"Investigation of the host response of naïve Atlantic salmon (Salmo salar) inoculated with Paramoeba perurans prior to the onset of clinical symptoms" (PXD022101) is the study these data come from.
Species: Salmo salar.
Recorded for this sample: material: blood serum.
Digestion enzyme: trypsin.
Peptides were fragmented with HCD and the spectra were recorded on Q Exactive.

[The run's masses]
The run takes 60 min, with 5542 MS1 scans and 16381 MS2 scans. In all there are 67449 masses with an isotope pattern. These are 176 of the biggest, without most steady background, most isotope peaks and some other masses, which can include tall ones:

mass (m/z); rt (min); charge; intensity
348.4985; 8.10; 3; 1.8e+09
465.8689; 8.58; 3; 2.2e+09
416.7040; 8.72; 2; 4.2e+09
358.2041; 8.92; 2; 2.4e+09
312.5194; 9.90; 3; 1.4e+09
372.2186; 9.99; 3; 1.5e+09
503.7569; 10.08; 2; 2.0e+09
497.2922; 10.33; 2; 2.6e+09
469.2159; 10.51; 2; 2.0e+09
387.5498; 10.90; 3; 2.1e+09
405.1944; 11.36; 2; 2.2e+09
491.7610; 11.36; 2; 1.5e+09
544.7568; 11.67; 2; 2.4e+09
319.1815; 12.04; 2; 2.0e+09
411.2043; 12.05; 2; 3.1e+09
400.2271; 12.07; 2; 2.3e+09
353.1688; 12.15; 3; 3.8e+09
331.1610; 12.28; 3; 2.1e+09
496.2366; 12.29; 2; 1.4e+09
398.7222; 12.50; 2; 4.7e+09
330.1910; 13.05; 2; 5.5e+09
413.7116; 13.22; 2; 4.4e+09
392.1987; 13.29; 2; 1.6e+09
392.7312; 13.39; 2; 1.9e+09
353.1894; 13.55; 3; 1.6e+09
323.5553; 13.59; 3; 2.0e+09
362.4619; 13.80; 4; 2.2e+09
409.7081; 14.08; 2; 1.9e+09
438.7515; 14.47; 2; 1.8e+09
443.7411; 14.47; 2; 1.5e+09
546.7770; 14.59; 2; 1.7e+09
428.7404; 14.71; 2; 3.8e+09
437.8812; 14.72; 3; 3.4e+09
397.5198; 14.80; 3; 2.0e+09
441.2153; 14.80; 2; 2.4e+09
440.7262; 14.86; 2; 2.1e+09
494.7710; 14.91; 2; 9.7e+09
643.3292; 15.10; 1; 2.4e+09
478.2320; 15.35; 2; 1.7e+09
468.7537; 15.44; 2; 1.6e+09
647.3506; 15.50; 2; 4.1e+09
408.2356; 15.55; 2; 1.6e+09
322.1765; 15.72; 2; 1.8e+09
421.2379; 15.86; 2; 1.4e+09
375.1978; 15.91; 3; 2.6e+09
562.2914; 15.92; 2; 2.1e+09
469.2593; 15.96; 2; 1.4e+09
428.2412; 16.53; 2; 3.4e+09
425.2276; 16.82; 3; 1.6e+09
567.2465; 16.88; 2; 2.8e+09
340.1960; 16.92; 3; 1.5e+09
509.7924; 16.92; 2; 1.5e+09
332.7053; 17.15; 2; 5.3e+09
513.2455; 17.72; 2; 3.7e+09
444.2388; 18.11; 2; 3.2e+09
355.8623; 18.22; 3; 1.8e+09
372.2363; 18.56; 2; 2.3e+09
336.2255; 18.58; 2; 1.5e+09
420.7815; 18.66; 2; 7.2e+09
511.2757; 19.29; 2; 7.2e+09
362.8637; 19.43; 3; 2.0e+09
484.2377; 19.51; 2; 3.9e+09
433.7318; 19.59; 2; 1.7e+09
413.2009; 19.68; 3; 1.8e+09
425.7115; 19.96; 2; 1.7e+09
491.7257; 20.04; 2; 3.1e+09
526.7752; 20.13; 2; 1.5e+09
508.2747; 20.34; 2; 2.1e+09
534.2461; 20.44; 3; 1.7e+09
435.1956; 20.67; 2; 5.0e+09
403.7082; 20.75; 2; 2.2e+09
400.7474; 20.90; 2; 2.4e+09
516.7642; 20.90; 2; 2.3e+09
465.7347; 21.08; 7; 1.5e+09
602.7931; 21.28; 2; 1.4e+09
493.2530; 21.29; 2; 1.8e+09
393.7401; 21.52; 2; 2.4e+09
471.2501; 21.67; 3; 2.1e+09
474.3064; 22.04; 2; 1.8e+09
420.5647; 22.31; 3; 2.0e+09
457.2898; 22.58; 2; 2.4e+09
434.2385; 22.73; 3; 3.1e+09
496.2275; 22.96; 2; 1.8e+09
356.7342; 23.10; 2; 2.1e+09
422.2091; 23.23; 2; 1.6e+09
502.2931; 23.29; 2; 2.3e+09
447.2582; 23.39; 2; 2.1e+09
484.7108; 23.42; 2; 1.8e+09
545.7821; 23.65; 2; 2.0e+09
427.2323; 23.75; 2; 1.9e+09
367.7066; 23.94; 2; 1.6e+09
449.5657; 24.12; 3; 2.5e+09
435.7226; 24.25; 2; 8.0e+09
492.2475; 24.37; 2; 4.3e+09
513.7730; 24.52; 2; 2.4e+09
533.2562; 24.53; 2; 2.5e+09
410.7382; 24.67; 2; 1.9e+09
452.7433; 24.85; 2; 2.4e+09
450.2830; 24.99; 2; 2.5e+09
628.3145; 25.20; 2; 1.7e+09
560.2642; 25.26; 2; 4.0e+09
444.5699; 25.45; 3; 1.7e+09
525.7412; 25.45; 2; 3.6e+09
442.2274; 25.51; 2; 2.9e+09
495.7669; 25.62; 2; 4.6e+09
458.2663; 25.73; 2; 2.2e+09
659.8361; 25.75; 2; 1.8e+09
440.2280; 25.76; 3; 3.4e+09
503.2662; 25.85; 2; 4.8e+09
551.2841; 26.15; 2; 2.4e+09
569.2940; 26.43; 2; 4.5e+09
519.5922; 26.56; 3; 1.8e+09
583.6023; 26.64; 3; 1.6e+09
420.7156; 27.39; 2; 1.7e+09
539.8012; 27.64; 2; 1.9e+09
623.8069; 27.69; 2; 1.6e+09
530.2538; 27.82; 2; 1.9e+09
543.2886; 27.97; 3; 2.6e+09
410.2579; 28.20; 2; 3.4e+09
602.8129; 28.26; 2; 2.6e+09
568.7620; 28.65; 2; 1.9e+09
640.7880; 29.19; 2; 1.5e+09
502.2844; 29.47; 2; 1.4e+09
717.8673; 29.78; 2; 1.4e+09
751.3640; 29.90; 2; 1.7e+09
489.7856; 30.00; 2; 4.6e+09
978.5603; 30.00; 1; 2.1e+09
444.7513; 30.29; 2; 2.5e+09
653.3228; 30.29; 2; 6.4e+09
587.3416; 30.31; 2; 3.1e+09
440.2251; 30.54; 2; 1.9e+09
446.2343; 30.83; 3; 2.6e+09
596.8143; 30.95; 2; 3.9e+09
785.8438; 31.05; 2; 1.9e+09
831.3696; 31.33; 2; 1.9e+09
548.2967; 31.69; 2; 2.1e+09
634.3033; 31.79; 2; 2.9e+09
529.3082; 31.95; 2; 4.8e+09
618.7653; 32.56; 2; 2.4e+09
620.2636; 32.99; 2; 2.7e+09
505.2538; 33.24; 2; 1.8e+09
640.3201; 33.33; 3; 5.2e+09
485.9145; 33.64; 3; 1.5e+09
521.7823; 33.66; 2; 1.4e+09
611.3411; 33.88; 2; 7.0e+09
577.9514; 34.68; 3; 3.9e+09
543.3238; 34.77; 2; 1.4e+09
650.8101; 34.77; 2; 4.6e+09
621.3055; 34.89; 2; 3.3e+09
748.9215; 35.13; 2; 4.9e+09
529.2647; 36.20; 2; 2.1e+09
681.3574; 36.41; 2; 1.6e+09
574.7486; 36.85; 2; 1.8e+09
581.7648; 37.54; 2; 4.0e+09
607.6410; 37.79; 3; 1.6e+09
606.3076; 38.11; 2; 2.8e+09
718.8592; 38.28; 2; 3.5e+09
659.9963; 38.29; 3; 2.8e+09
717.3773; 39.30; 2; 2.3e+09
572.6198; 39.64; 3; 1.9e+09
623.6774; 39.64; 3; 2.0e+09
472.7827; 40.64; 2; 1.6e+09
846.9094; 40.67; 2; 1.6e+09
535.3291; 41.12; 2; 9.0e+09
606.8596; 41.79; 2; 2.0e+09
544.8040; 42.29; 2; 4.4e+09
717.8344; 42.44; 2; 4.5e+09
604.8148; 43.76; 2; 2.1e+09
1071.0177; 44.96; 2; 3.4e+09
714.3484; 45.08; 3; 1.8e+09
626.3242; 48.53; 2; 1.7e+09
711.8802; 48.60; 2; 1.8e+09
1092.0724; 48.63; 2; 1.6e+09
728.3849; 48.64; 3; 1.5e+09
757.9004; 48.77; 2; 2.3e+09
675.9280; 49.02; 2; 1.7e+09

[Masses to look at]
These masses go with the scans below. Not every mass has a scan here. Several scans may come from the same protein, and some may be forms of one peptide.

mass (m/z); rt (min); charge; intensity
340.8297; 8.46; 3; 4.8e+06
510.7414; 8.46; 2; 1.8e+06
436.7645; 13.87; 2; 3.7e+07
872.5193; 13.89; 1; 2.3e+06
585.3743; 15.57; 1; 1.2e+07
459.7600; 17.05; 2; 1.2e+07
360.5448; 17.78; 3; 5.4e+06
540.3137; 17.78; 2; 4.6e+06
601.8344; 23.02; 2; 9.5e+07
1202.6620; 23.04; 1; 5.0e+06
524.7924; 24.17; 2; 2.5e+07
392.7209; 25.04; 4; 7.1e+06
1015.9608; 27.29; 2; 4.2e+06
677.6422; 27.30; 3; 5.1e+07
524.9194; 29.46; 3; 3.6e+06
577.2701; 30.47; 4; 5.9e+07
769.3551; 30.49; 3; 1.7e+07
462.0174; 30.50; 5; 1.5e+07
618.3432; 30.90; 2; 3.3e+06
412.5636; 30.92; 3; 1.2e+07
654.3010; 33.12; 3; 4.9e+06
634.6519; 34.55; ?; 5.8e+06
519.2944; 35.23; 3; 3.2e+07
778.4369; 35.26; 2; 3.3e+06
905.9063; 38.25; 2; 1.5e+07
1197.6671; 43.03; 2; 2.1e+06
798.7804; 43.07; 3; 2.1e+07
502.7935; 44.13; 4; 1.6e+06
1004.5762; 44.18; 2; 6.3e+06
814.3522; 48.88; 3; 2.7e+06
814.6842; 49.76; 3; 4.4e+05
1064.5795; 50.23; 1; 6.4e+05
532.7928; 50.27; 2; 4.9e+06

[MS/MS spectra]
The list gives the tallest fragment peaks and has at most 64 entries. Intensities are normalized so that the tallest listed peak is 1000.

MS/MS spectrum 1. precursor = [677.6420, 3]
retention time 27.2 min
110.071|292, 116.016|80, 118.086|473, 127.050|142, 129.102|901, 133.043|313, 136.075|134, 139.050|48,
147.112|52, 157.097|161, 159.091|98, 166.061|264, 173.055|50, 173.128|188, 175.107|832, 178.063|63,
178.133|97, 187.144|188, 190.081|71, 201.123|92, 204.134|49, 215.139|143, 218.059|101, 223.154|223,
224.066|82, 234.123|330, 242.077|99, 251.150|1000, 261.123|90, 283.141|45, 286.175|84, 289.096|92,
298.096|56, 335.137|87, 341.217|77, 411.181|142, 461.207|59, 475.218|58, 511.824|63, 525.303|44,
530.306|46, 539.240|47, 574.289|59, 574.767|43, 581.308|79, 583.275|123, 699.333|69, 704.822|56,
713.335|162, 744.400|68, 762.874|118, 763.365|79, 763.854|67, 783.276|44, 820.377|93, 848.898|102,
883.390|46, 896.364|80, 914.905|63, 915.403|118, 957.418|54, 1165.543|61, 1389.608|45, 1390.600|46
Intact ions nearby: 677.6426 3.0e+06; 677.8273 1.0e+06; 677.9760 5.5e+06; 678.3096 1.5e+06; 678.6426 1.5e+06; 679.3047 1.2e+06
Ranking:
* LHC[+57.0215]QNQDLRPYVDGC[+57.0215]GV (0.99)
From: lysozyme (LYSC2, B5XA65)
Peak annotations:
imm H: 110.071
y1: 118.086
imm C(cam): 133.043
imm Y: 136.075
y2-18: 157.097
internal-DG: 173.055
y2: 175.107
internal-GC[+57.0215]: 218.059
a2: 223.154
b2: 251.150
b4-18^2: 261.123
internal-C[+57.0215]Q: 289.096
internal-HC[+57.0215]: 298.096
y3: 335.137
b3: 411.181
internal-PYVD: 475.218
internal-LRPY: 530.306
b4: 539.240
b9-17^2: 574.767
b9^2: 583.275
b11-17^2: 704.822
b11^2: 713.335
b12^2: 762.874
b13^2: 820.377
b14^2: 848.898
b7: 896.364
b16^2: 957.418
b9: 1165.543

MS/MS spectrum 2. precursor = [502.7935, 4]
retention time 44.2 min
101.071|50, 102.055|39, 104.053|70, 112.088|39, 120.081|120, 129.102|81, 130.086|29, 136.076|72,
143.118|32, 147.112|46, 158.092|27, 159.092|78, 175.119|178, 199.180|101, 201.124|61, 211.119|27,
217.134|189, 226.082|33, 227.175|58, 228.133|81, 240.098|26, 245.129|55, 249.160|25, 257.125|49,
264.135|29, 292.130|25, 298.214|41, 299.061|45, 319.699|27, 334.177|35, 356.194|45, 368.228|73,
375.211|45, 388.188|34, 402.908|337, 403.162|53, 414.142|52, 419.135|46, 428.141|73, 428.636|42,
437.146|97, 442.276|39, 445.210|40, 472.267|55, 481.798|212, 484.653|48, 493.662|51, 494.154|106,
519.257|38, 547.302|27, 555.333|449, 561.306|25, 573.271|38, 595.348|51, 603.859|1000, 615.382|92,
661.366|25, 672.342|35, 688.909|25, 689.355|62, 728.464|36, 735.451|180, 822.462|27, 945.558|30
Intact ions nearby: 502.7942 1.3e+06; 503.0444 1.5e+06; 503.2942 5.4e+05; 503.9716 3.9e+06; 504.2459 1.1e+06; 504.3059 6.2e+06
Ranking:
* VQQYLGIPFARPPVGPLR (0.99)
From: Carboxylic ester hydrolase (ces3, A0A1S3KM69)
Peak annotations:
imm Q: 101.071
imm R-17: 112.088
imm F: 120.081
imm Y: 136.076
y1-17: 158.092
y1: 175.119
internal-PF-28: 217.134
b2: 228.133
internal-PF: 245.129
internal-QQ: 257.125
internal-QY-28: 264.135
internal-QY: 292.130
y6^2: 319.699
internal-YLG: 334.177
b3: 356.194
y7^2: 368.228
internal-FAR: 375.211
y11^3: 402.908
y4: 442.276
internal-PFAR: 472.267
y9^2: 481.798
b4: 519.257
y10^2: 555.333
y11-17^2: 595.348
y11^2: 603.859
a6: 661.366
b6-17: 672.342
y13^2: 688.909
b6: 689.355
y7: 735.451
y9-17: 945.558

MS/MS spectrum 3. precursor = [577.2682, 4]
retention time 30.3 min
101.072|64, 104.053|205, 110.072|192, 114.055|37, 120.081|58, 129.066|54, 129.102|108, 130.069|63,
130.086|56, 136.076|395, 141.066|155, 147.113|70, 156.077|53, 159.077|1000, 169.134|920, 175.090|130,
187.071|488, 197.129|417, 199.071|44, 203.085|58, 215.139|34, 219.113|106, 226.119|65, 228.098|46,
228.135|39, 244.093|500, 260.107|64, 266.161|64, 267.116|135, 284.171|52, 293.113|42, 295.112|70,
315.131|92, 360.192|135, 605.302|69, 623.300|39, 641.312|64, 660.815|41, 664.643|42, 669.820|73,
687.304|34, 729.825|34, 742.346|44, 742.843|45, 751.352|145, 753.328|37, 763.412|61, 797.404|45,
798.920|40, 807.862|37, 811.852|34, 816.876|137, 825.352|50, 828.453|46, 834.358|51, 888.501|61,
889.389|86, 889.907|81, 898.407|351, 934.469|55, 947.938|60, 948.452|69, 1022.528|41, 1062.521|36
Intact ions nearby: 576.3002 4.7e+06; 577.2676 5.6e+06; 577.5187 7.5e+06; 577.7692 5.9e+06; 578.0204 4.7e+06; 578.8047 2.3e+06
Ranking:
* DAGAPVYMYEFQHRPEMHK (0.99)
From: Carboxylic ester hydrolase (ces3, A0A1S3KM69)
Peak annotations:
imm Q: 101.072
imm M: 104.053
imm H: 110.072
imm F: 120.081
internal-AG: 129.066
y1-18: 129.102
y1-17: 130.086
imm Y: 136.076
y1: 147.113
a2: 159.077
internal-PV-28: 169.134
b2: 187.071
internal-PV: 197.129
internal-GAP: 226.119
b3: 244.093
y2-18: 266.161
internal-YM-28: 267.116
y2: 284.171
internal-YE: 293.113
internal-YM: 295.112
b4: 315.131
internal-PVY: 360.192
y9^2: 605.302
y5-18: 623.300
y5: 641.312
y10-18^2: 660.815
y15^3: 664.643
y10^2: 669.820
y11-18^2: 742.346
y11-17^2: 742.843
y11^2: 751.352
y6: 797.404
y12-18^2: 807.862
y12^2: 816.876
y13-18^2: 889.389
y13^2: 898.407
y7: 934.469
y14^2: 947.938
y8: 1062.521

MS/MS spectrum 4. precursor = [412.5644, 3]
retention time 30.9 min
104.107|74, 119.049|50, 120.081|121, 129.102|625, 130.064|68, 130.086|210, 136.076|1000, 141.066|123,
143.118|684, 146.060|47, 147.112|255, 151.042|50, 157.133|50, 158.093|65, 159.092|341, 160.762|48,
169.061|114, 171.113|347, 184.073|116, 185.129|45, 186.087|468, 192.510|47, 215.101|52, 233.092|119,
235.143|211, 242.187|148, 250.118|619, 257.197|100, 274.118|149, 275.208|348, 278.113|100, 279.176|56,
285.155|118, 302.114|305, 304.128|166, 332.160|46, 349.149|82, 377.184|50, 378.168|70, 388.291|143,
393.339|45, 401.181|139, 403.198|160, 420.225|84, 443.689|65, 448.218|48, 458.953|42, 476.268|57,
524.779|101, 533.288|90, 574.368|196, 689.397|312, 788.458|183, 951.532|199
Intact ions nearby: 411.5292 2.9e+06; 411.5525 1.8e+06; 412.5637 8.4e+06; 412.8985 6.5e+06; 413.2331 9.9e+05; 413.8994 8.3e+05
Ranking:
* VANYVDWIKK (0.99)
From: trypsin (LOC106605721, A0ABM3EUG9)
Peak annotations:
y1-18: 129.102
y1-17: 130.086
imm Y: 136.076
a2: 143.118
y1: 147.112
internal-AN-28: 158.093
imm W: 159.092
b2: 171.113
internal-AN: 186.087
internal-VD: 215.101
internal-IK: 242.187
internal-NY-28: 250.118
y2-18: 257.197
internal-DW-28: 274.118
y2: 275.208
internal-NY: 278.113
y4-17^2: 279.176
b3: 285.155
internal-DW: 302.114
internal-ANY: 349.149
internal-NYV: 377.184
internal-YVD: 378.168
y3: 388.291
internal-VDW: 401.181
a4: 420.225
b4: 448.218
y7^2: 476.268
y8-17^2: 524.779
y8^2: 533.288
y4: 574.368
y5: 689.397
y6: 788.458
y7: 951.532

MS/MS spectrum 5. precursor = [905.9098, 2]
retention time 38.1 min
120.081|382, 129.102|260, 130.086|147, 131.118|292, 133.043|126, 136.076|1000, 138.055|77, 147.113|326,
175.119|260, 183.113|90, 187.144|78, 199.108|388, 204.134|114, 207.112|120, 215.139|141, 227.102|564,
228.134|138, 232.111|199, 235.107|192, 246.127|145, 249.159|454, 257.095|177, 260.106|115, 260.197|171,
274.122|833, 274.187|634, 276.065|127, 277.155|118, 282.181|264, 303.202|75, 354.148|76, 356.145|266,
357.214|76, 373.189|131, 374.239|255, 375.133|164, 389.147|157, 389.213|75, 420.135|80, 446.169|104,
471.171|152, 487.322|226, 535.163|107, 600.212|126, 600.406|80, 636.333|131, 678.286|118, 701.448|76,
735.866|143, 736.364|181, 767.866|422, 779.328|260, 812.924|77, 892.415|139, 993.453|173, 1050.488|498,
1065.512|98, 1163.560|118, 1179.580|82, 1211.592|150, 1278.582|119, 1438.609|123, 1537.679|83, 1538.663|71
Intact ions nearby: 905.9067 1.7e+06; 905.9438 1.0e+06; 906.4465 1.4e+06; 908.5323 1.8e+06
Ranking:
* IC[+57.0215]VC[+57.0215]DLGTITC[+57.0215]EDVR (0.99)
From: Collagen alpha-2(V) chain isoform X1 (LOC106575722, A0ABM3D8W6)
Peak annotations:
imm C(cam): 133.043
y1: 175.119
a2: 246.127
b2: 274.122
y2: 274.187
b3: 373.189
internal-VC[+57.0215]D: 375.133
internal-C[+57.0215]DL: 389.147
y3: 389.213
internal-C[+57.0215]VC[+57.0215]: 420.135
internal-C[+57.0215]DLG: 446.169
internal-C[+57.0215]VC[+57.0215]D: 535.163
y5: 678.286
y6: 779.328
y7: 892.415
y8: 993.453
y9: 1050.488
y10: 1163.560
y11: 1278.582
y12: 1438.609
y13: 1537.679

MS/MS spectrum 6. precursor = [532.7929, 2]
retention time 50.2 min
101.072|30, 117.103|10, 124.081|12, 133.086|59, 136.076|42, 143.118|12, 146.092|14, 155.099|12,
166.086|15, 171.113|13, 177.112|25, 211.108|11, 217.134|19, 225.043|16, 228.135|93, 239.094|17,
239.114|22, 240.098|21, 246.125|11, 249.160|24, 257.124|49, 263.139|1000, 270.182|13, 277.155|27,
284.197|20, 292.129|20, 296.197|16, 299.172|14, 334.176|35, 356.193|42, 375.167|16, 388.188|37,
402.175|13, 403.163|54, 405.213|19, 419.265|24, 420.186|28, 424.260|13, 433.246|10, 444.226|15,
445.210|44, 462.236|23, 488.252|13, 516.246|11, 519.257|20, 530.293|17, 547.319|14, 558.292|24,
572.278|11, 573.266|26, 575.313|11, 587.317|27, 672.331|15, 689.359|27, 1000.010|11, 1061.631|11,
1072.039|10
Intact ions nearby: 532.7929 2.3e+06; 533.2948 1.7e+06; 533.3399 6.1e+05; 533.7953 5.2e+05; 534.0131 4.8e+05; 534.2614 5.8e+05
Compared with scan 2, the neutral mass is about 943.57 Da lighter. Shared peaks include that scan's b2, b3, b4 and b6.
Ranking:
* VQQYLGIPF (0.99)
From: Carboxylic ester hydrolase (ces3, A0A1S3KM69)
Peak annotations:
imm Q: 101.072
imm Y: 136.076
internal-LG-28: 143.118
y1: 166.086
internal-LG: 171.113
b2-17: 211.108
b2: 228.135
internal-YL-28: 249.160
internal-QQ: 257.124
y2: 263.139
internal-YL: 277.155
internal-LGI: 284.197
internal-QY: 292.129
internal-YLG: 334.176
b3: 356.193
internal-QYL: 405.213
internal-QQY: 420.186
y4: 433.246
internal-QYLG: 462.236
b4: 519.257
b6-17: 672.331
b6: 689.359

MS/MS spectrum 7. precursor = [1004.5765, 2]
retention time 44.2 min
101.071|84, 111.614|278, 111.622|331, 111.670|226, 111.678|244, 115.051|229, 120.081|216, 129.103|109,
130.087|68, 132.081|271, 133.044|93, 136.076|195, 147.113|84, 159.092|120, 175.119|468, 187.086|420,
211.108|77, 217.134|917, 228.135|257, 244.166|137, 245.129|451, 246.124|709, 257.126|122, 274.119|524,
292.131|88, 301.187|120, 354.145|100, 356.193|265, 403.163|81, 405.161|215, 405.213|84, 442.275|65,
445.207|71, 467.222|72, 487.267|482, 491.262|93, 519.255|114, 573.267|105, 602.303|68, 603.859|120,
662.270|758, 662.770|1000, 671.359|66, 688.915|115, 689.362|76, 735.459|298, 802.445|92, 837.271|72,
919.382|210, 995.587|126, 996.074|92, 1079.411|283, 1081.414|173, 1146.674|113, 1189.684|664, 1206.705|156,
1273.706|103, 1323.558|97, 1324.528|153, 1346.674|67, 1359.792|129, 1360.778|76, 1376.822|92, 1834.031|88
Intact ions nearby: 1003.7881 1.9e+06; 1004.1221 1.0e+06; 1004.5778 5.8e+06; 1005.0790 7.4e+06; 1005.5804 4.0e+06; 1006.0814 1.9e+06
The same neutral mass as scan 2, at another charge and at about the same time. Shared peaks include scan 2's b3, b4, b6, y1, y4, y7, y11^2 and y13^2.
Ranking:
* VQQYLGIPFARPPVGPLR (0.99)
From: Carboxylic ester hydrolase (ces3, A0A1S3KM69)
Peak annotations:
imm Q: 101.071
imm F: 120.081
imm Y: 136.076
y1: 175.119
b2-17: 211.108
b2: 228.135
b3: 356.193
internal-QYL: 405.213
y4: 442.275
a4: 491.262
b4: 519.255
y11^2: 603.859
b6-18: 671.359
y13^2: 688.915
b6: 689.362
y7: 735.459
b7: 802.445
prec-18^2: 995.587
prec-17^2: 996.074
y11-17: 1189.684
y11: 1206.705
b11: 1273.706
y13-17: 1359.792
y13: 1376.822
b17: 1834.031

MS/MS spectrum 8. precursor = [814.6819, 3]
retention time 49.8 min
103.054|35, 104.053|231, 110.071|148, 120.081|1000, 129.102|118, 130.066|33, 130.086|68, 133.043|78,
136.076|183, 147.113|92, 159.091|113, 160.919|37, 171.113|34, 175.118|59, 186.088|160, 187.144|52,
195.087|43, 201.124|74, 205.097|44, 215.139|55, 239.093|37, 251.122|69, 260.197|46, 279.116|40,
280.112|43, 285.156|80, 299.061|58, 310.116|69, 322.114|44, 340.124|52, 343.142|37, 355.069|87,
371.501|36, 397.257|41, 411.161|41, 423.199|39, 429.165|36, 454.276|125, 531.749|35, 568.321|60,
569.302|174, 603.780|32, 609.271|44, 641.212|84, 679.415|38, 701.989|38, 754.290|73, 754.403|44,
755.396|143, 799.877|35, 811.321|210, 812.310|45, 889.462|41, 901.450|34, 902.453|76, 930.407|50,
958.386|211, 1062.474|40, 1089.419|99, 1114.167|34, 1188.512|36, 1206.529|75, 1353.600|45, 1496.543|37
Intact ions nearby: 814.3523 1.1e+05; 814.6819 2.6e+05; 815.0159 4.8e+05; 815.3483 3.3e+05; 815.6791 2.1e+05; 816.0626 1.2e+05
Ranking:
* SDHADDIGFMFGSC[+57.0215]FWN[+0.9840]GHIK (0.95)
From: Carboxylic ester hydrolase (ces3, A0A1S3KM69)
Peak annotations:
imm M: 104.053
imm H: 110.071
imm F: 120.081
y1-18: 129.102
y1-17: 130.086
imm C(cam): 133.043
y1: 147.113
imm W: 159.091
internal-IG: 171.113
internal-GH: 195.087
internal-GF: 205.097
internal-FM-28: 251.122
y2: 260.197
internal-FM: 279.116
y5^2: 285.156
internal-N[+0.9840]GH: 310.116
b3-18: 322.114
b3: 340.124
y3: 397.257
b4: 411.161
internal-N[+0.9840]GHI: 423.199
y4: 454.276
y8^2: 531.749
y5: 569.302
y10^2: 603.780
b6: 641.212
b7: 754.290
y6: 755.396
b8: 811.321
y7: 902.453
b9: 958.386
y8: 1062.474
b10: 1089.419
y10-18: 1188.512
y10: 1206.529
y11: 1353.600

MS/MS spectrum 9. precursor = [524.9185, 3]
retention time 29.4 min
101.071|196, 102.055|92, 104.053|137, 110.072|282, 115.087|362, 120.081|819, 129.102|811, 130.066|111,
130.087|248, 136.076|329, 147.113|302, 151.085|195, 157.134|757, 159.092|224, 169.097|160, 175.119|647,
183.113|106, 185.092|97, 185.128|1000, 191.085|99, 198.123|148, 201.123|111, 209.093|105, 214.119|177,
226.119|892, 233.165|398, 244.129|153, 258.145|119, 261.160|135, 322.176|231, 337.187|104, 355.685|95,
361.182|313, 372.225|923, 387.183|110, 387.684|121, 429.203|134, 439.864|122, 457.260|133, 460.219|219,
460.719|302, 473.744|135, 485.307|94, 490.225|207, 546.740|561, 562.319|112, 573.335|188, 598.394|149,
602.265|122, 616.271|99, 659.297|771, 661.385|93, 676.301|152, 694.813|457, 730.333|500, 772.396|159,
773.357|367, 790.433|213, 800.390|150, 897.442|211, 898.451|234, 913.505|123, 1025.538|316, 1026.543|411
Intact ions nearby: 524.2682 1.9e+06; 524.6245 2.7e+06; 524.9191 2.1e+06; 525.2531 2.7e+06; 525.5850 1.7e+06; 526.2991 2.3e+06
Ranking:
* LAAPQPAEPWEGER with a sodium ion in place of a proton (+21.982 Da); the site is not settled (0.90)
From: Carboxylic ester hydrolase (ces3, A0A1S3KM69)
Peak annotations:
imm Q: 101.071
imm E: 102.055
a2: 157.134
imm W: 159.092
y1: 175.119
b2: 185.128
y3: 361.182
y6^2: 387.183
y11^3: 439.864
y4: 490.225
y9^2: 546.740
y11^2: 659.297
y5: 676.301
y12^2: 694.813
y13^2: 730.333
a8: 772.396
y6: 773.357
b8: 800.390
b9: 897.442
b9 iso1: 898.451

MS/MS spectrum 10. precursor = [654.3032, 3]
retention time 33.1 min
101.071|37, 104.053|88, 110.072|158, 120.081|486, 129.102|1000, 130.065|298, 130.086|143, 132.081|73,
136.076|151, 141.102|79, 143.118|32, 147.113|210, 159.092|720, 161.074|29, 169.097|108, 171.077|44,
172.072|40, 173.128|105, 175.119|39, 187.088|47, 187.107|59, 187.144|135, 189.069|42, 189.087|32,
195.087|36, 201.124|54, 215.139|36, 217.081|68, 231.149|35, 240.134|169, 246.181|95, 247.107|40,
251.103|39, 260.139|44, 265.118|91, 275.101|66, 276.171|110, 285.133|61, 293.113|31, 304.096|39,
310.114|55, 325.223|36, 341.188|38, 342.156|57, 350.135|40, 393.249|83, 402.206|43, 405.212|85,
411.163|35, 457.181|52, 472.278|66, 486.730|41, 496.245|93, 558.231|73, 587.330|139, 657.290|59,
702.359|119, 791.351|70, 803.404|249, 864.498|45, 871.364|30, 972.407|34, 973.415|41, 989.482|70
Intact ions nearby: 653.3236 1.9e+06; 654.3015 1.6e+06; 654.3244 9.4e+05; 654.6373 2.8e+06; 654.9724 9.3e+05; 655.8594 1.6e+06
Ranking:
* FKEYGMDTWTDGHFVK (0.99)
From: Transferrin receptor protein 1 (tfr1a, A0A1S3QWQ7)
Peak annotations:
imm M: 104.053
imm H: 110.072
imm F: 120.081
y1-18: 129.102
y1-17: 130.086
imm Y: 136.076
y1: 147.113
imm W: 159.092
internal-GM-28: 161.074
internal-GM: 189.069
internal-DT-28: 189.087
internal-GH: 195.087
internal-DT: 217.081
y2: 246.181
internal-EY-28: 265.118
internal-EY-18: 275.101
b2: 276.171
internal-HF: 285.133
internal-EY: 293.113
internal-GMD: 304.096
internal-DGH: 310.114
internal-GHF: 342.156
internal-EYG: 350.135
y3: 393.249
y7^2: 402.206
b3: 405.212
internal-TDGH: 411.163
internal-DGHF: 457.181
y8-17^2: 486.730
y5: 587.330
y6: 702.359
y7: 803.404
b7: 871.364
b8: 972.407
b8 iso1: 973.415
y8: 989.482

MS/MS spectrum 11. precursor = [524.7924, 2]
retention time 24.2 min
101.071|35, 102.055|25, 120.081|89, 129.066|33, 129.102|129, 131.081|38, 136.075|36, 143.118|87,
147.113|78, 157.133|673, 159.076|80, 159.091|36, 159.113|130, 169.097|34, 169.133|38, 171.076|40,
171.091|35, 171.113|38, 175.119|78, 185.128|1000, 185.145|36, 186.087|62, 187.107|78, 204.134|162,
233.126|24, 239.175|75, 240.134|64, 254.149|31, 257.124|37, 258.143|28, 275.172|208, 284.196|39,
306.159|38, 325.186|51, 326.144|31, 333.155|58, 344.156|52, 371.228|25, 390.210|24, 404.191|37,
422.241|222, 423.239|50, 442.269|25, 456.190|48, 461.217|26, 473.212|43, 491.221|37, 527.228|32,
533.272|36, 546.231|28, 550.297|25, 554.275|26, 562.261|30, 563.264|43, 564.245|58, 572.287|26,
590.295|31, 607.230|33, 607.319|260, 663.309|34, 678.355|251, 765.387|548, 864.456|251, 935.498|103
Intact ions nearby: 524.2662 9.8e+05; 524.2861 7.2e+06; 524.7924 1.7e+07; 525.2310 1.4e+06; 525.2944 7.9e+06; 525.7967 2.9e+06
Ranking:
* LAVSAGQFAGK (0.99)
From: Transferrin receptor protein 1 (tfr1a, A0A1S3QWQ7)
Peak annotations:
imm Q: 101.071
imm F: 120.081
internal-AG: 129.066
y1-18: 129.102
internal-SA-28: 131.081
internal-AV-28: 143.118
y1: 147.113
a2: 157.133
internal-SA: 159.076
internal-AV: 171.113
b2: 185.128
internal-GQ: 186.087
y2-17: 187.107
y2: 204.134
internal-AGQ: 257.124
y3-17: 258.143
y3: 275.172
b3: 284.196
internal-GQF: 333.155
internal-SAGQ: 344.156
b4: 371.228
internal-AGQF: 404.191
y4: 422.241
b5: 442.269
y5-17: 533.272
y5: 550.297
y6-17: 590.295
y6: 607.319
y7: 678.355
y8: 765.387
y9: 864.456
y10: 935.498

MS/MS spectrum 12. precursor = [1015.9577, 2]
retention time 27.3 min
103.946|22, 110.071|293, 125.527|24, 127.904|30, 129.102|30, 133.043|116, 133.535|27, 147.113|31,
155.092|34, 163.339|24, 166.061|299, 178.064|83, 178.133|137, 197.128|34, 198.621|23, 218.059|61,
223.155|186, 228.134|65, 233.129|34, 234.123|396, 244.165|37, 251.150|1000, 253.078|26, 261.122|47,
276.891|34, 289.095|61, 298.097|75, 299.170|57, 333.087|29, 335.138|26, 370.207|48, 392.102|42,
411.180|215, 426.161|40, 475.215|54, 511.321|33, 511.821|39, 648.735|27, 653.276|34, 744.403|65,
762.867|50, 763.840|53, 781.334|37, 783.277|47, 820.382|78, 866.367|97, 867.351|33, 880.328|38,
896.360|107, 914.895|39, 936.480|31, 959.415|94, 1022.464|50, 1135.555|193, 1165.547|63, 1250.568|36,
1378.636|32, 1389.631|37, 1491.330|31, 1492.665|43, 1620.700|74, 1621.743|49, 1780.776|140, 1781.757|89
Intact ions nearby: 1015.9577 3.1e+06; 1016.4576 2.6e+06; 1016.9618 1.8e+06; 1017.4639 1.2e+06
The same neutral mass as scan 1, in a different charge state and at about the same time. Recurring here: scan 1's b2, b3, b7, b9, b12^2, b13^2 and y3.
Ranking:
* LHC[+57.0215]QNQDLRPYVDGC[+57.0215]GV (0.99)
From: lysozyme (LYSC2, B5XA65)
Peak annotations:
imm H: 110.071
imm C(cam): 133.043
internal-GC[+57.0215]: 218.059
a2: 223.155
internal-PY-28: 233.129
b2: 251.150
internal-PY: 261.122
internal-C[+57.0215]Q: 289.095
internal-HC[+57.0215]: 298.097
internal-DGC[+57.0215]: 333.087
y3: 335.138
b3: 411.180
internal-PYVD: 475.215
b5: 653.276
b12^2: 762.867
b6: 781.334
b13^2: 820.382
y8: 866.367
b7: 896.360
y16^2: 959.415
y9: 1022.464
y10: 1135.555
b9: 1165.547
y11: 1250.568
y12: 1378.636
y13: 1492.665
b13-18: 1621.743
y15: 1780.776

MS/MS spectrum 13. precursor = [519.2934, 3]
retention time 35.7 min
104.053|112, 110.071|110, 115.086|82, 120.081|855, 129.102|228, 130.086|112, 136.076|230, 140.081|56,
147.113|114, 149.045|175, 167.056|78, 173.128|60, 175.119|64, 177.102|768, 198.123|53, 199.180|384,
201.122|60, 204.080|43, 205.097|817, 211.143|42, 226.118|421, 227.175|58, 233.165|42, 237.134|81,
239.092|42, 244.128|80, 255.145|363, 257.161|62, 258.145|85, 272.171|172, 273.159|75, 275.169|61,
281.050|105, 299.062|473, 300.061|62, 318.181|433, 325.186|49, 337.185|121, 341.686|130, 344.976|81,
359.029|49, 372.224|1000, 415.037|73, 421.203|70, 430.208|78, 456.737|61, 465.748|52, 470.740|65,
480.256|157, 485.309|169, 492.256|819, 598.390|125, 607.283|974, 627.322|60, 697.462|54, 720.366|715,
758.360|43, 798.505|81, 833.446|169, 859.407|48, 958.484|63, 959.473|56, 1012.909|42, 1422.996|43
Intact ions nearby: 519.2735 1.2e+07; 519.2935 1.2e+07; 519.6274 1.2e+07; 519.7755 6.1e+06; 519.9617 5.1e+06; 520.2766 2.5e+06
Ranking:
* DKVHFMTVLLPQK (0.99)
From: Carboxylic ester hydrolase (ces3, A0A1S3KM69)
Peak annotations:
imm M: 104.053
imm H: 110.071
imm F: 120.081
y1-18: 129.102
y1-17: 130.086
y1: 147.113
b2-18: 226.118
b2: 244.128
y2-18: 257.161
y2-17: 258.145
y2: 275.169
b3-18: 325.186
y3: 372.224
b7-18^2: 421.203
b7^2: 430.208
b8-18^2: 470.740
b4: 480.256
y4: 485.309
y5: 598.390
b5: 627.322
y6: 697.462
b6: 758.360
y7: 798.505
b7: 859.407
b8: 958.484

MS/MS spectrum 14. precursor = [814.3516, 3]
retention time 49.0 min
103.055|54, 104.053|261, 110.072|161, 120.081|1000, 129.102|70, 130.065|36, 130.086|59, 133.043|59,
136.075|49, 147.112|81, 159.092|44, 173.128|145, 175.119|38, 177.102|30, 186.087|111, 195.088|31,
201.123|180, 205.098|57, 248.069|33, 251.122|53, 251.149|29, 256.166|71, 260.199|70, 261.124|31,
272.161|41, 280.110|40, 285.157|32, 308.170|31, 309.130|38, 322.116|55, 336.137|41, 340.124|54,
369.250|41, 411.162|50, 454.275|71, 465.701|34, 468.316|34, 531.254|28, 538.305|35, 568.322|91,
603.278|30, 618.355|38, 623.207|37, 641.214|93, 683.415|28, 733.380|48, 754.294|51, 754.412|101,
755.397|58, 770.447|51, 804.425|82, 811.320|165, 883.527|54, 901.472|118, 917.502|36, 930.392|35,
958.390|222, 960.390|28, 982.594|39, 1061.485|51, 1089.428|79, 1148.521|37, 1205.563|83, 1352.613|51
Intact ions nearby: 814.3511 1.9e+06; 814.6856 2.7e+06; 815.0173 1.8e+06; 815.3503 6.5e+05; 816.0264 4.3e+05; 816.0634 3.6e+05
Against scan 8, the neutral mass is about 0.99 Da lighter. Recurring here: scan 8's b6, b7, b8, b9, b10, y1, y2 and y4. Moved by the same mass, divided by the ion's charge: scan 8's y5 to 568.322, y6 to 754.412, y7 to 901.472, y8 to 1061.485, y8^2 to 531.254.
Ranking:
* SDHADDIGFMFGSC[+57.0215]FWNGHIK (0.99)
From: Carboxylic ester hydrolase (ces3, A0A1S3KM69)
Peak annotations:
imm M: 104.053
imm H: 110.072
imm F: 120.081
y1-18: 129.102
y1-17: 130.086
imm C(cam): 133.043
y1: 147.112
imm W: 159.092
internal-GF-28: 177.102
internal-GH: 195.088
internal-GF: 205.098
internal-SC[+57.0215]: 248.069
internal-HI: 251.149
y2: 260.199
internal-GHI: 308.170
internal-NGH: 309.130
b3-18: 322.116
internal-GFM: 336.137
b3: 340.124
b4: 411.162
y4: 454.275
y8^2: 531.254
y5: 568.322
y10^2: 603.278
b6-18: 623.207
b6: 641.214
b7: 754.294
y6: 754.412
b8: 811.320
y7: 901.472
a9: 930.392
b9: 958.390
y8: 1061.485
b10: 1089.428
y9: 1148.521
y10: 1205.563
y11: 1352.613

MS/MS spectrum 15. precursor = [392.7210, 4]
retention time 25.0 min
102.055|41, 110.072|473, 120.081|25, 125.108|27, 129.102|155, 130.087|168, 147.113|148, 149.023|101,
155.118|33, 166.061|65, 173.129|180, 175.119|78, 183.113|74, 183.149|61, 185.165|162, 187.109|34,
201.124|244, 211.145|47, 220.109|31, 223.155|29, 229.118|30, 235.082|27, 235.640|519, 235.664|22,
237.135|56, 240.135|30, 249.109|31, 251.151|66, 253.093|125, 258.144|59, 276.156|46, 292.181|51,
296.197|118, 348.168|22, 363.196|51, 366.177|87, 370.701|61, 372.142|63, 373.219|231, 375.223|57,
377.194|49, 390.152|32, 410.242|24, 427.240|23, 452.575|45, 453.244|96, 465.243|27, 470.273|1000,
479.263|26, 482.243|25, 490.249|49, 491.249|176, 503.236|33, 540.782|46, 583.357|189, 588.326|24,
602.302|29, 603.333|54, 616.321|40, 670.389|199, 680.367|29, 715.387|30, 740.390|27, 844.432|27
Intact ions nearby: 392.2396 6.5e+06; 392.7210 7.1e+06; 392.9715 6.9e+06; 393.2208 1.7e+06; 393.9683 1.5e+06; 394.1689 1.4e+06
Ranking:
* LVHDHLLHLDVEK (0.99)
From: Transferrin receptor protein 1 (tfr1a, A0A1S3QWQ7)
Peak annotations:
imm E: 102.055
imm H: 110.072
y1-18: 129.102
y1-17: 130.087
y1: 147.113
a2: 185.165
y2-18: 258.144
y2: 276.156
internal-DHL: 366.177
y6^2: 370.701
y3: 375.223
internal-HDH: 390.152
y7^2: 427.240
y11^3: 452.575
b4: 465.243
internal-DHLL: 479.263
y4: 490.249
internal-HDHL: 503.236
b10-18^2: 588.326
b5: 602.302
y5: 603.333
b6: 715.387
y6: 740.390
Probable second peptide in the scan: LSLPPTR (2+, m/z 392.24): y1 175.119, b2 201.124, y3 373.219, y4 470.273, y5 583.357, y6 670.389

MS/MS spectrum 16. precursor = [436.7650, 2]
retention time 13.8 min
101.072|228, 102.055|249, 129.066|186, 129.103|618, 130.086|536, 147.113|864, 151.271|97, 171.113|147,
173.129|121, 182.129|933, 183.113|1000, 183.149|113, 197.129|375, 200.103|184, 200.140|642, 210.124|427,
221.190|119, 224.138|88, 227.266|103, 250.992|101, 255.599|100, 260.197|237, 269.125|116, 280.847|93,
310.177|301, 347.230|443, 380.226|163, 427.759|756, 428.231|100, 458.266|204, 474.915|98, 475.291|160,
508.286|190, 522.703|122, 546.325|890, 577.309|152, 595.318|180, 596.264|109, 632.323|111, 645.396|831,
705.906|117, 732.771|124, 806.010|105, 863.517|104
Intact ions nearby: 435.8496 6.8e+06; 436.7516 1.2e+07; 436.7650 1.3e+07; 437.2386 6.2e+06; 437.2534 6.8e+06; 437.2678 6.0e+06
Ranking:
* QVVAQSLK (0.99)
From: Carboxylic ester hydrolase (ces3, A0A1S3KM69)
Peak annotations:
a1: 101.072
y1-18: 129.103
y1-17: 130.086
y1: 147.113
internal-VA: 171.113
internal-AQ: 200.103
a2: 200.140
b2-18: 210.124
y2: 260.197
b3-17: 310.177
y3: 347.230
b4-18: 380.226
prec-18^2: 427.759
y4-17: 458.266
y4: 475.291
b5-18: 508.286
y5: 546.325
b6-18: 595.318
y6: 645.396

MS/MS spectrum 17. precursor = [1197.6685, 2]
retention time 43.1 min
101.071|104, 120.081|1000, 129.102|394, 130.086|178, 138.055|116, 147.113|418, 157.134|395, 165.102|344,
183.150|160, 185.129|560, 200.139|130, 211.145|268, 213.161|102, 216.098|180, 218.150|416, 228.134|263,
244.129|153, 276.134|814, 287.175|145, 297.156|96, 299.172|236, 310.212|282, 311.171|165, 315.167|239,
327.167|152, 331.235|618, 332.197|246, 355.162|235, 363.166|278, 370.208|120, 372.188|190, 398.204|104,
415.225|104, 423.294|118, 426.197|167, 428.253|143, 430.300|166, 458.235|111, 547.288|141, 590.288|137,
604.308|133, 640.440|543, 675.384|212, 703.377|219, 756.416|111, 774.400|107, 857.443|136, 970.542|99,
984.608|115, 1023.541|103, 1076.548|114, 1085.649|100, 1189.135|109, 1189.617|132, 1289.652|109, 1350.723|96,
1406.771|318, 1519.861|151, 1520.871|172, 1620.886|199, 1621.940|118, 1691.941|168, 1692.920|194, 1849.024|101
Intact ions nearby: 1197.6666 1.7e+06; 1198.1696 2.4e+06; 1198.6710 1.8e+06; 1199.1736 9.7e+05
Ranking:
* AIFQSGVATLGTYTSKEPLVIAK (0.99)
From: Carboxylic ester hydrolase (ces3, A0A1S3KM69)
Peak annotations:
imm Q: 101.071
imm F: 120.081
y1-18: 129.102
y1-17: 130.086
y1: 147.113
a2: 157.134
internal-PL-28: 183.150
b2: 185.129
y2-18: 200.139
internal-PL: 211.145
internal-LV: 213.161
internal-QS: 216.098
y2: 218.150
internal-GVA: 228.134
internal-SGV: 244.129
internal-FQ: 276.134
internal-PLV: 310.212
internal-SGVA: 315.167
y3: 331.235
b3: 332.197
internal-FQS: 363.166
internal-QSGV: 372.188
internal-PLVI: 423.294
y4: 430.300
b5: 547.288
b6: 604.308
y6: 640.440
y12^2: 675.384
b7: 703.377
b8-18: 756.416
b8: 774.400
b9-18: 857.443
b10-18: 970.542
y9: 984.608
b20-18^2: 1023.541
y10: 1085.649
prec-17^2: 1189.135
y13: 1406.771
y14: 1519.861
y14 iso1: 1520.871
y16: 1691.941

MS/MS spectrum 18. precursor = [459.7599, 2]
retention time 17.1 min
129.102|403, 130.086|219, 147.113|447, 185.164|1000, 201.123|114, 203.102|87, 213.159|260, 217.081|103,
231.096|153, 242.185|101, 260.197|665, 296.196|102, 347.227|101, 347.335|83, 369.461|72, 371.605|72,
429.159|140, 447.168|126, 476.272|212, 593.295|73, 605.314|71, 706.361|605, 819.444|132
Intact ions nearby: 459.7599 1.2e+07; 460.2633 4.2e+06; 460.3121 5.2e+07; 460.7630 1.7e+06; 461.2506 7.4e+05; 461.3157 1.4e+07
Ranking:
* VLTESEIK (0.99)
From: MHC class I antigen (Sasa-ULA, A7KIK0)
Peak annotations:
y1-18: 129.102
y1-17: 130.086
y1: 147.113
a2: 185.164
internal-TE-28: 203.102
b2: 213.159
internal-ES: 217.081
internal-TE: 231.096
y2-18: 242.185
y2: 260.197
b3-18: 296.196
internal-TESE: 447.168
y4: 476.272
y5: 605.314
y6: 706.361
y7: 819.444

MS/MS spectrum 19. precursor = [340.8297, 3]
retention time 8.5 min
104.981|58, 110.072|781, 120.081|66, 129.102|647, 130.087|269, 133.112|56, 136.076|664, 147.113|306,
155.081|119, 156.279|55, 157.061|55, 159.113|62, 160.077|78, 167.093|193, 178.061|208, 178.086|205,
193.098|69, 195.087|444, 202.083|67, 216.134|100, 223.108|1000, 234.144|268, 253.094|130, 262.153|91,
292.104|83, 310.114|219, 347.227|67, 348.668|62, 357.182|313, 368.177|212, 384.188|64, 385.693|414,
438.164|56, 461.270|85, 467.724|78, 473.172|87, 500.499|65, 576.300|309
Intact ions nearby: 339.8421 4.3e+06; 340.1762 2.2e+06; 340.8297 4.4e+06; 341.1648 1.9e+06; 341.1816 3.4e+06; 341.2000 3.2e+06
Ranking:
* SYGHDINSK (0.99)
From: Multiple inositol polyphosphate phosphatase 1 (LOC106577007, A0A1S3N460)
Peak annotations:
imm H: 110.072
y1-18: 129.102
y1-17: 130.087
imm Y: 136.076
y1: 147.113
internal-GH-28: 167.093
internal-GH: 195.087
internal-NS: 202.083
y2-18: 216.134
a2: 223.108
y2: 234.144
internal-HD: 253.094
internal-GHD: 310.114
y6-17^2: 348.668
y6^2: 357.182
y7^2: 385.693
y4: 461.270
y5: 576.300

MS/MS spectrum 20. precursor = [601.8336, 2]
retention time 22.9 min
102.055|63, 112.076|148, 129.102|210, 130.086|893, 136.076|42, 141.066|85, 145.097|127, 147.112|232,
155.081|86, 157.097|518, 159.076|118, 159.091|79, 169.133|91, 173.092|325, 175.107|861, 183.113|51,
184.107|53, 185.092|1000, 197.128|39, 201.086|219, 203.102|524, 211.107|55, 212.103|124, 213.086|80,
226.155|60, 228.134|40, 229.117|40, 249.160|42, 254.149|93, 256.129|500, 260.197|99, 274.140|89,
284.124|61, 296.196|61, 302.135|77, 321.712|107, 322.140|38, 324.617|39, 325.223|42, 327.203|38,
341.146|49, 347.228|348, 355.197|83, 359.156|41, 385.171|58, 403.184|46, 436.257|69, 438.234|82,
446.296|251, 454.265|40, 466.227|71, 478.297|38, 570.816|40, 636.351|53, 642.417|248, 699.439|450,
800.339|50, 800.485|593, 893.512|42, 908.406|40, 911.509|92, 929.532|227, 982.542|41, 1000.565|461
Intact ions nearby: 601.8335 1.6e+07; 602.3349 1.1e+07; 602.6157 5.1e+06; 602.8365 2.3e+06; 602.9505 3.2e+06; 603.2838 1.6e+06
Ranking:
* TTAETGPVVSLK (0.99)
From: Carboxylic ester hydrolase (ces3, A0A1S3KM69)
Peak annotations:
imm E: 102.055
y1-18: 129.102
y1-17: 130.086
internal-TG-18: 141.066
internal-TA-28: 145.097
y1: 147.112
internal-GP: 155.081
internal-TG: 159.076
internal-PV-28: 169.133
internal-TA: 173.092
a2: 175.107
b2-18: 185.092
internal-PV: 197.128
internal-AE: 201.086
b2: 203.102
internal-GPV: 254.149
b3-18: 256.129
y2: 260.197
b3: 274.140
internal-TAE-18: 284.124
internal-PVV: 296.196
internal-TAE: 302.135
y6^2: 321.712
y3: 347.228
internal-TGPV: 355.197
internal-AETG: 359.156
b4-18: 385.171
b4: 403.184
y4: 446.296
y6: 642.417
y7: 699.439
y8: 800.485
y9: 929.532
y10: 1000.565

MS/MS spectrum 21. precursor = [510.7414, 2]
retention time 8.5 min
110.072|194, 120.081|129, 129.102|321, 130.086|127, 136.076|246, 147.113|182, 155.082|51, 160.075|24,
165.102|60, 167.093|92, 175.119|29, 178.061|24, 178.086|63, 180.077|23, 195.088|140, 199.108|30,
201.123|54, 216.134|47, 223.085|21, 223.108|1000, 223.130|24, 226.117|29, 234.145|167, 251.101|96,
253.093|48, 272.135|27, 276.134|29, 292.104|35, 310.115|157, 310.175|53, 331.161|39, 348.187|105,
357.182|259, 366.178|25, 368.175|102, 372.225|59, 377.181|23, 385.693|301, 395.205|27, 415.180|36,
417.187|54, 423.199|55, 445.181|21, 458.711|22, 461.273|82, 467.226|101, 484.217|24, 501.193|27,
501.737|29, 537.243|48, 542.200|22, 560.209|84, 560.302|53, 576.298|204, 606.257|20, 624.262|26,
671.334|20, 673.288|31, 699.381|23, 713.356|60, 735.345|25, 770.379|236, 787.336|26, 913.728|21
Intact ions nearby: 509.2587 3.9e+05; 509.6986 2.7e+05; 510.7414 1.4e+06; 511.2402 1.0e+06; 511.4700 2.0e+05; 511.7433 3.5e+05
Same neutral mass as scan 19, at another charge and at about the same time. Recurring here: that scan's y1, y2, y4, y5, y6^2 and y7^2.
Ranking:
* SYGHDINSK (0.99)
From: Multiple inositol polyphosphate phosphatase 1 (LOC106577007, A0A1S3N460)
Peak annotations:
imm H: 110.072
y1-18: 129.102
y1-17: 130.086
imm Y: 136.076
y1: 147.113
internal-GH-28: 167.093
internal-GH: 195.088
y2-18: 216.134
a2: 223.108
y2: 234.145
b2: 251.101
internal-HD: 253.093
internal-GHD: 310.115
y3-17: 331.161
y3: 348.187
y6^2: 357.182
internal-HDI: 366.178
y7-17^2: 377.181
y7^2: 385.693
a4: 417.187
internal-GHDI: 423.199
b4: 445.181
y8-17^2: 458.711
y4: 461.273
y8^2: 467.226
prec-18^2: 501.737
b5-18: 542.200
b5: 560.209
y5: 576.298
b6: 673.288
y6: 713.356
y7: 770.379
b7: 787.336

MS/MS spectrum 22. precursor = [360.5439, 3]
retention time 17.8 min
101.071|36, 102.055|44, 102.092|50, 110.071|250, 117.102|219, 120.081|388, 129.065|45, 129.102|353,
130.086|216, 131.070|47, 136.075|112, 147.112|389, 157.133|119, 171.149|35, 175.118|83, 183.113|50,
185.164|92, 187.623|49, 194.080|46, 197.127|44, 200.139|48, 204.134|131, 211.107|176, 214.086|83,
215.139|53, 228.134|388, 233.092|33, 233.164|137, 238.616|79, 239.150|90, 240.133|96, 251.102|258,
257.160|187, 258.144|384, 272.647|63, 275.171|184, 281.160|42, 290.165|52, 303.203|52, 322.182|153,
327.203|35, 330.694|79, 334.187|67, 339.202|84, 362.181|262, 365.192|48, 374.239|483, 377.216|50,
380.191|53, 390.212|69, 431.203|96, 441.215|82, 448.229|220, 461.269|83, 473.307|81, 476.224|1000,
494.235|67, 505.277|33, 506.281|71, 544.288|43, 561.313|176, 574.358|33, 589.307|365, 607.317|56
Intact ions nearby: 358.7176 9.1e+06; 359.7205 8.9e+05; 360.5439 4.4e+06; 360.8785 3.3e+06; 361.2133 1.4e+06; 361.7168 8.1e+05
Ranking:
* ELHNLVVQK (0.99)
From: Multiple inositol polyphosphate phosphatase 1 (LOC106577007, A0A1S3N460)
Peak annotations:
imm Q: 101.071
a1: 102.055
imm H: 110.071
y1-18: 129.102
y1-17: 130.086
y1: 147.112
y3^2: 187.623
internal-NL-28: 200.139
a2: 215.139
internal-NL: 228.134
b4-18^2: 238.616
y2-18: 257.160
y2-17: 258.144
y2: 275.171
internal-NLV: 327.203
b3-18: 362.181
internal-LHN: 365.192
y3: 374.239
b3: 380.191
y4: 473.307
b4-18: 476.224
b4: 494.235
b5-18: 589.307
b5: 607.317

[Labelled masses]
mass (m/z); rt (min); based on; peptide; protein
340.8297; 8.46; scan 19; SYGHDINSK; Multiple inositol polyphosphate phosphatase 1 (A0A1S3N460)
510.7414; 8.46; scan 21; SYGHDINSK; Multiple inositol polyphosphate phosphatase 1 (A0A1S3N460)
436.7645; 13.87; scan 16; QVVAQSLK; ces3
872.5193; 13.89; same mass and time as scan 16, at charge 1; QVVAQSLK; ces3
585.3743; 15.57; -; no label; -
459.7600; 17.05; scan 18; VLTESEIK; Sasa-ULA
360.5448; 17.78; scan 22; ELHNLVVQK; Multiple inositol polyphosphate phosphatase 1 (A0A1S3N460)
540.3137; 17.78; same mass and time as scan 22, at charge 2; ELHNLVVQK; Multiple inositol polyphosphate phosphatase 1 (A0A1S3N460)
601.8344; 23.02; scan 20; TTAETGPVVSLK; ces3
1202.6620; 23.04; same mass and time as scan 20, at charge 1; TTAETGPVVSLK; ces3
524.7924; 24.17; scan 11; LAVSAGQFAGK; tfr1a
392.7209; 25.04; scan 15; LVHDHLLHLDVEK; tfr1a
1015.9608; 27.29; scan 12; LHC[+57.0215]QNQDLRPYVDGC[+57.0215]GV; LYSC2
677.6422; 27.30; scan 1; LHC[+57.0215]QNQDLRPYVDGC[+57.0215]GV; LYSC2
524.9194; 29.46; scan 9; LAAPQPAEPWEGER + a sodium ion in place of a proton (+21.982 Da) (site open); ces3
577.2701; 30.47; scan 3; DAGAPVYMYEFQHRPEMHK; ces3
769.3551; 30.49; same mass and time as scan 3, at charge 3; DAGAPVYMYEFQHRPEMHK; ces3
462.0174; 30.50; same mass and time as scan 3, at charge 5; DAGAPVYMYEFQHRPEMHK; ces3
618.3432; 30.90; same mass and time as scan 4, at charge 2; VANYVDWIKK; trypsin (A0ABM3EUG9)
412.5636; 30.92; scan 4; VANYVDWIKK; trypsin (A0ABM3EUG9)
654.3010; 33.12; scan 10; FKEYGMDTWTDGHFVK; tfr1a
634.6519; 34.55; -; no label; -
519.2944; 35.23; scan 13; DKVHFMTVLLPQK; ces3
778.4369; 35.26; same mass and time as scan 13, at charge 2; DKVHFMTVLLPQK; ces3
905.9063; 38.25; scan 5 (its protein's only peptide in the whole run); IC[+57.0215]VC[+57.0215]DLGTITC[+57.0215]EDVR; Collagen alpha-2(V) chain isoform X1 (A0ABM3D8W6) (rests on one peptide)
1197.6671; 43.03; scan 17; AIFQSGVATLGTYTSKEPLVIAK; ces3
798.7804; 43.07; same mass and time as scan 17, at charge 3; AIFQSGVATLGTYTSKEPLVIAK; ces3
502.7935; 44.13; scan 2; VQQYLGIPFARPPVGPLR; ces3
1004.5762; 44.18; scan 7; VQQYLGIPFARPPVGPLR; ces3
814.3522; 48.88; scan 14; SDHADDIGFMFGSC[+57.0215]FWNGHIK; ces3
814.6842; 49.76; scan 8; SDHADDIGFMFGSC[+57.0215]FWN[+0.9840]GHIK; ces3
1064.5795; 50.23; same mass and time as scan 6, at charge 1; VQQYLGIPF; ces3
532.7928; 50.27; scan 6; VQQYLGIPF; ces3

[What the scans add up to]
- Scans 2, 3, 6, 7, 8, 9, 13, 14, 16, 17 and 20: 9 peptides of Carboxylic ester hydrolase (ces3, A0A1S3KM69). These scans cover residues 35-46, 64-95, 258-280, 436-454, 463-483, 536-543 and 545-557 of its 569 residues.
- Scans 10, 11 and 15: 3 peptides of Transferrin receptor protein 1 (tfr1a, A0A1S3QWQ7). These scans cover residues 178-193, 590-600 and 605-617 of its 771 residues.
- Scans 19, 21 and 22: 2 peptides of Multiple inositol polyphosphate phosphatase 1 (LOC106577007, A0A1S3N460). These scans cover residues 99-107 and 313-321 of its 467 residues.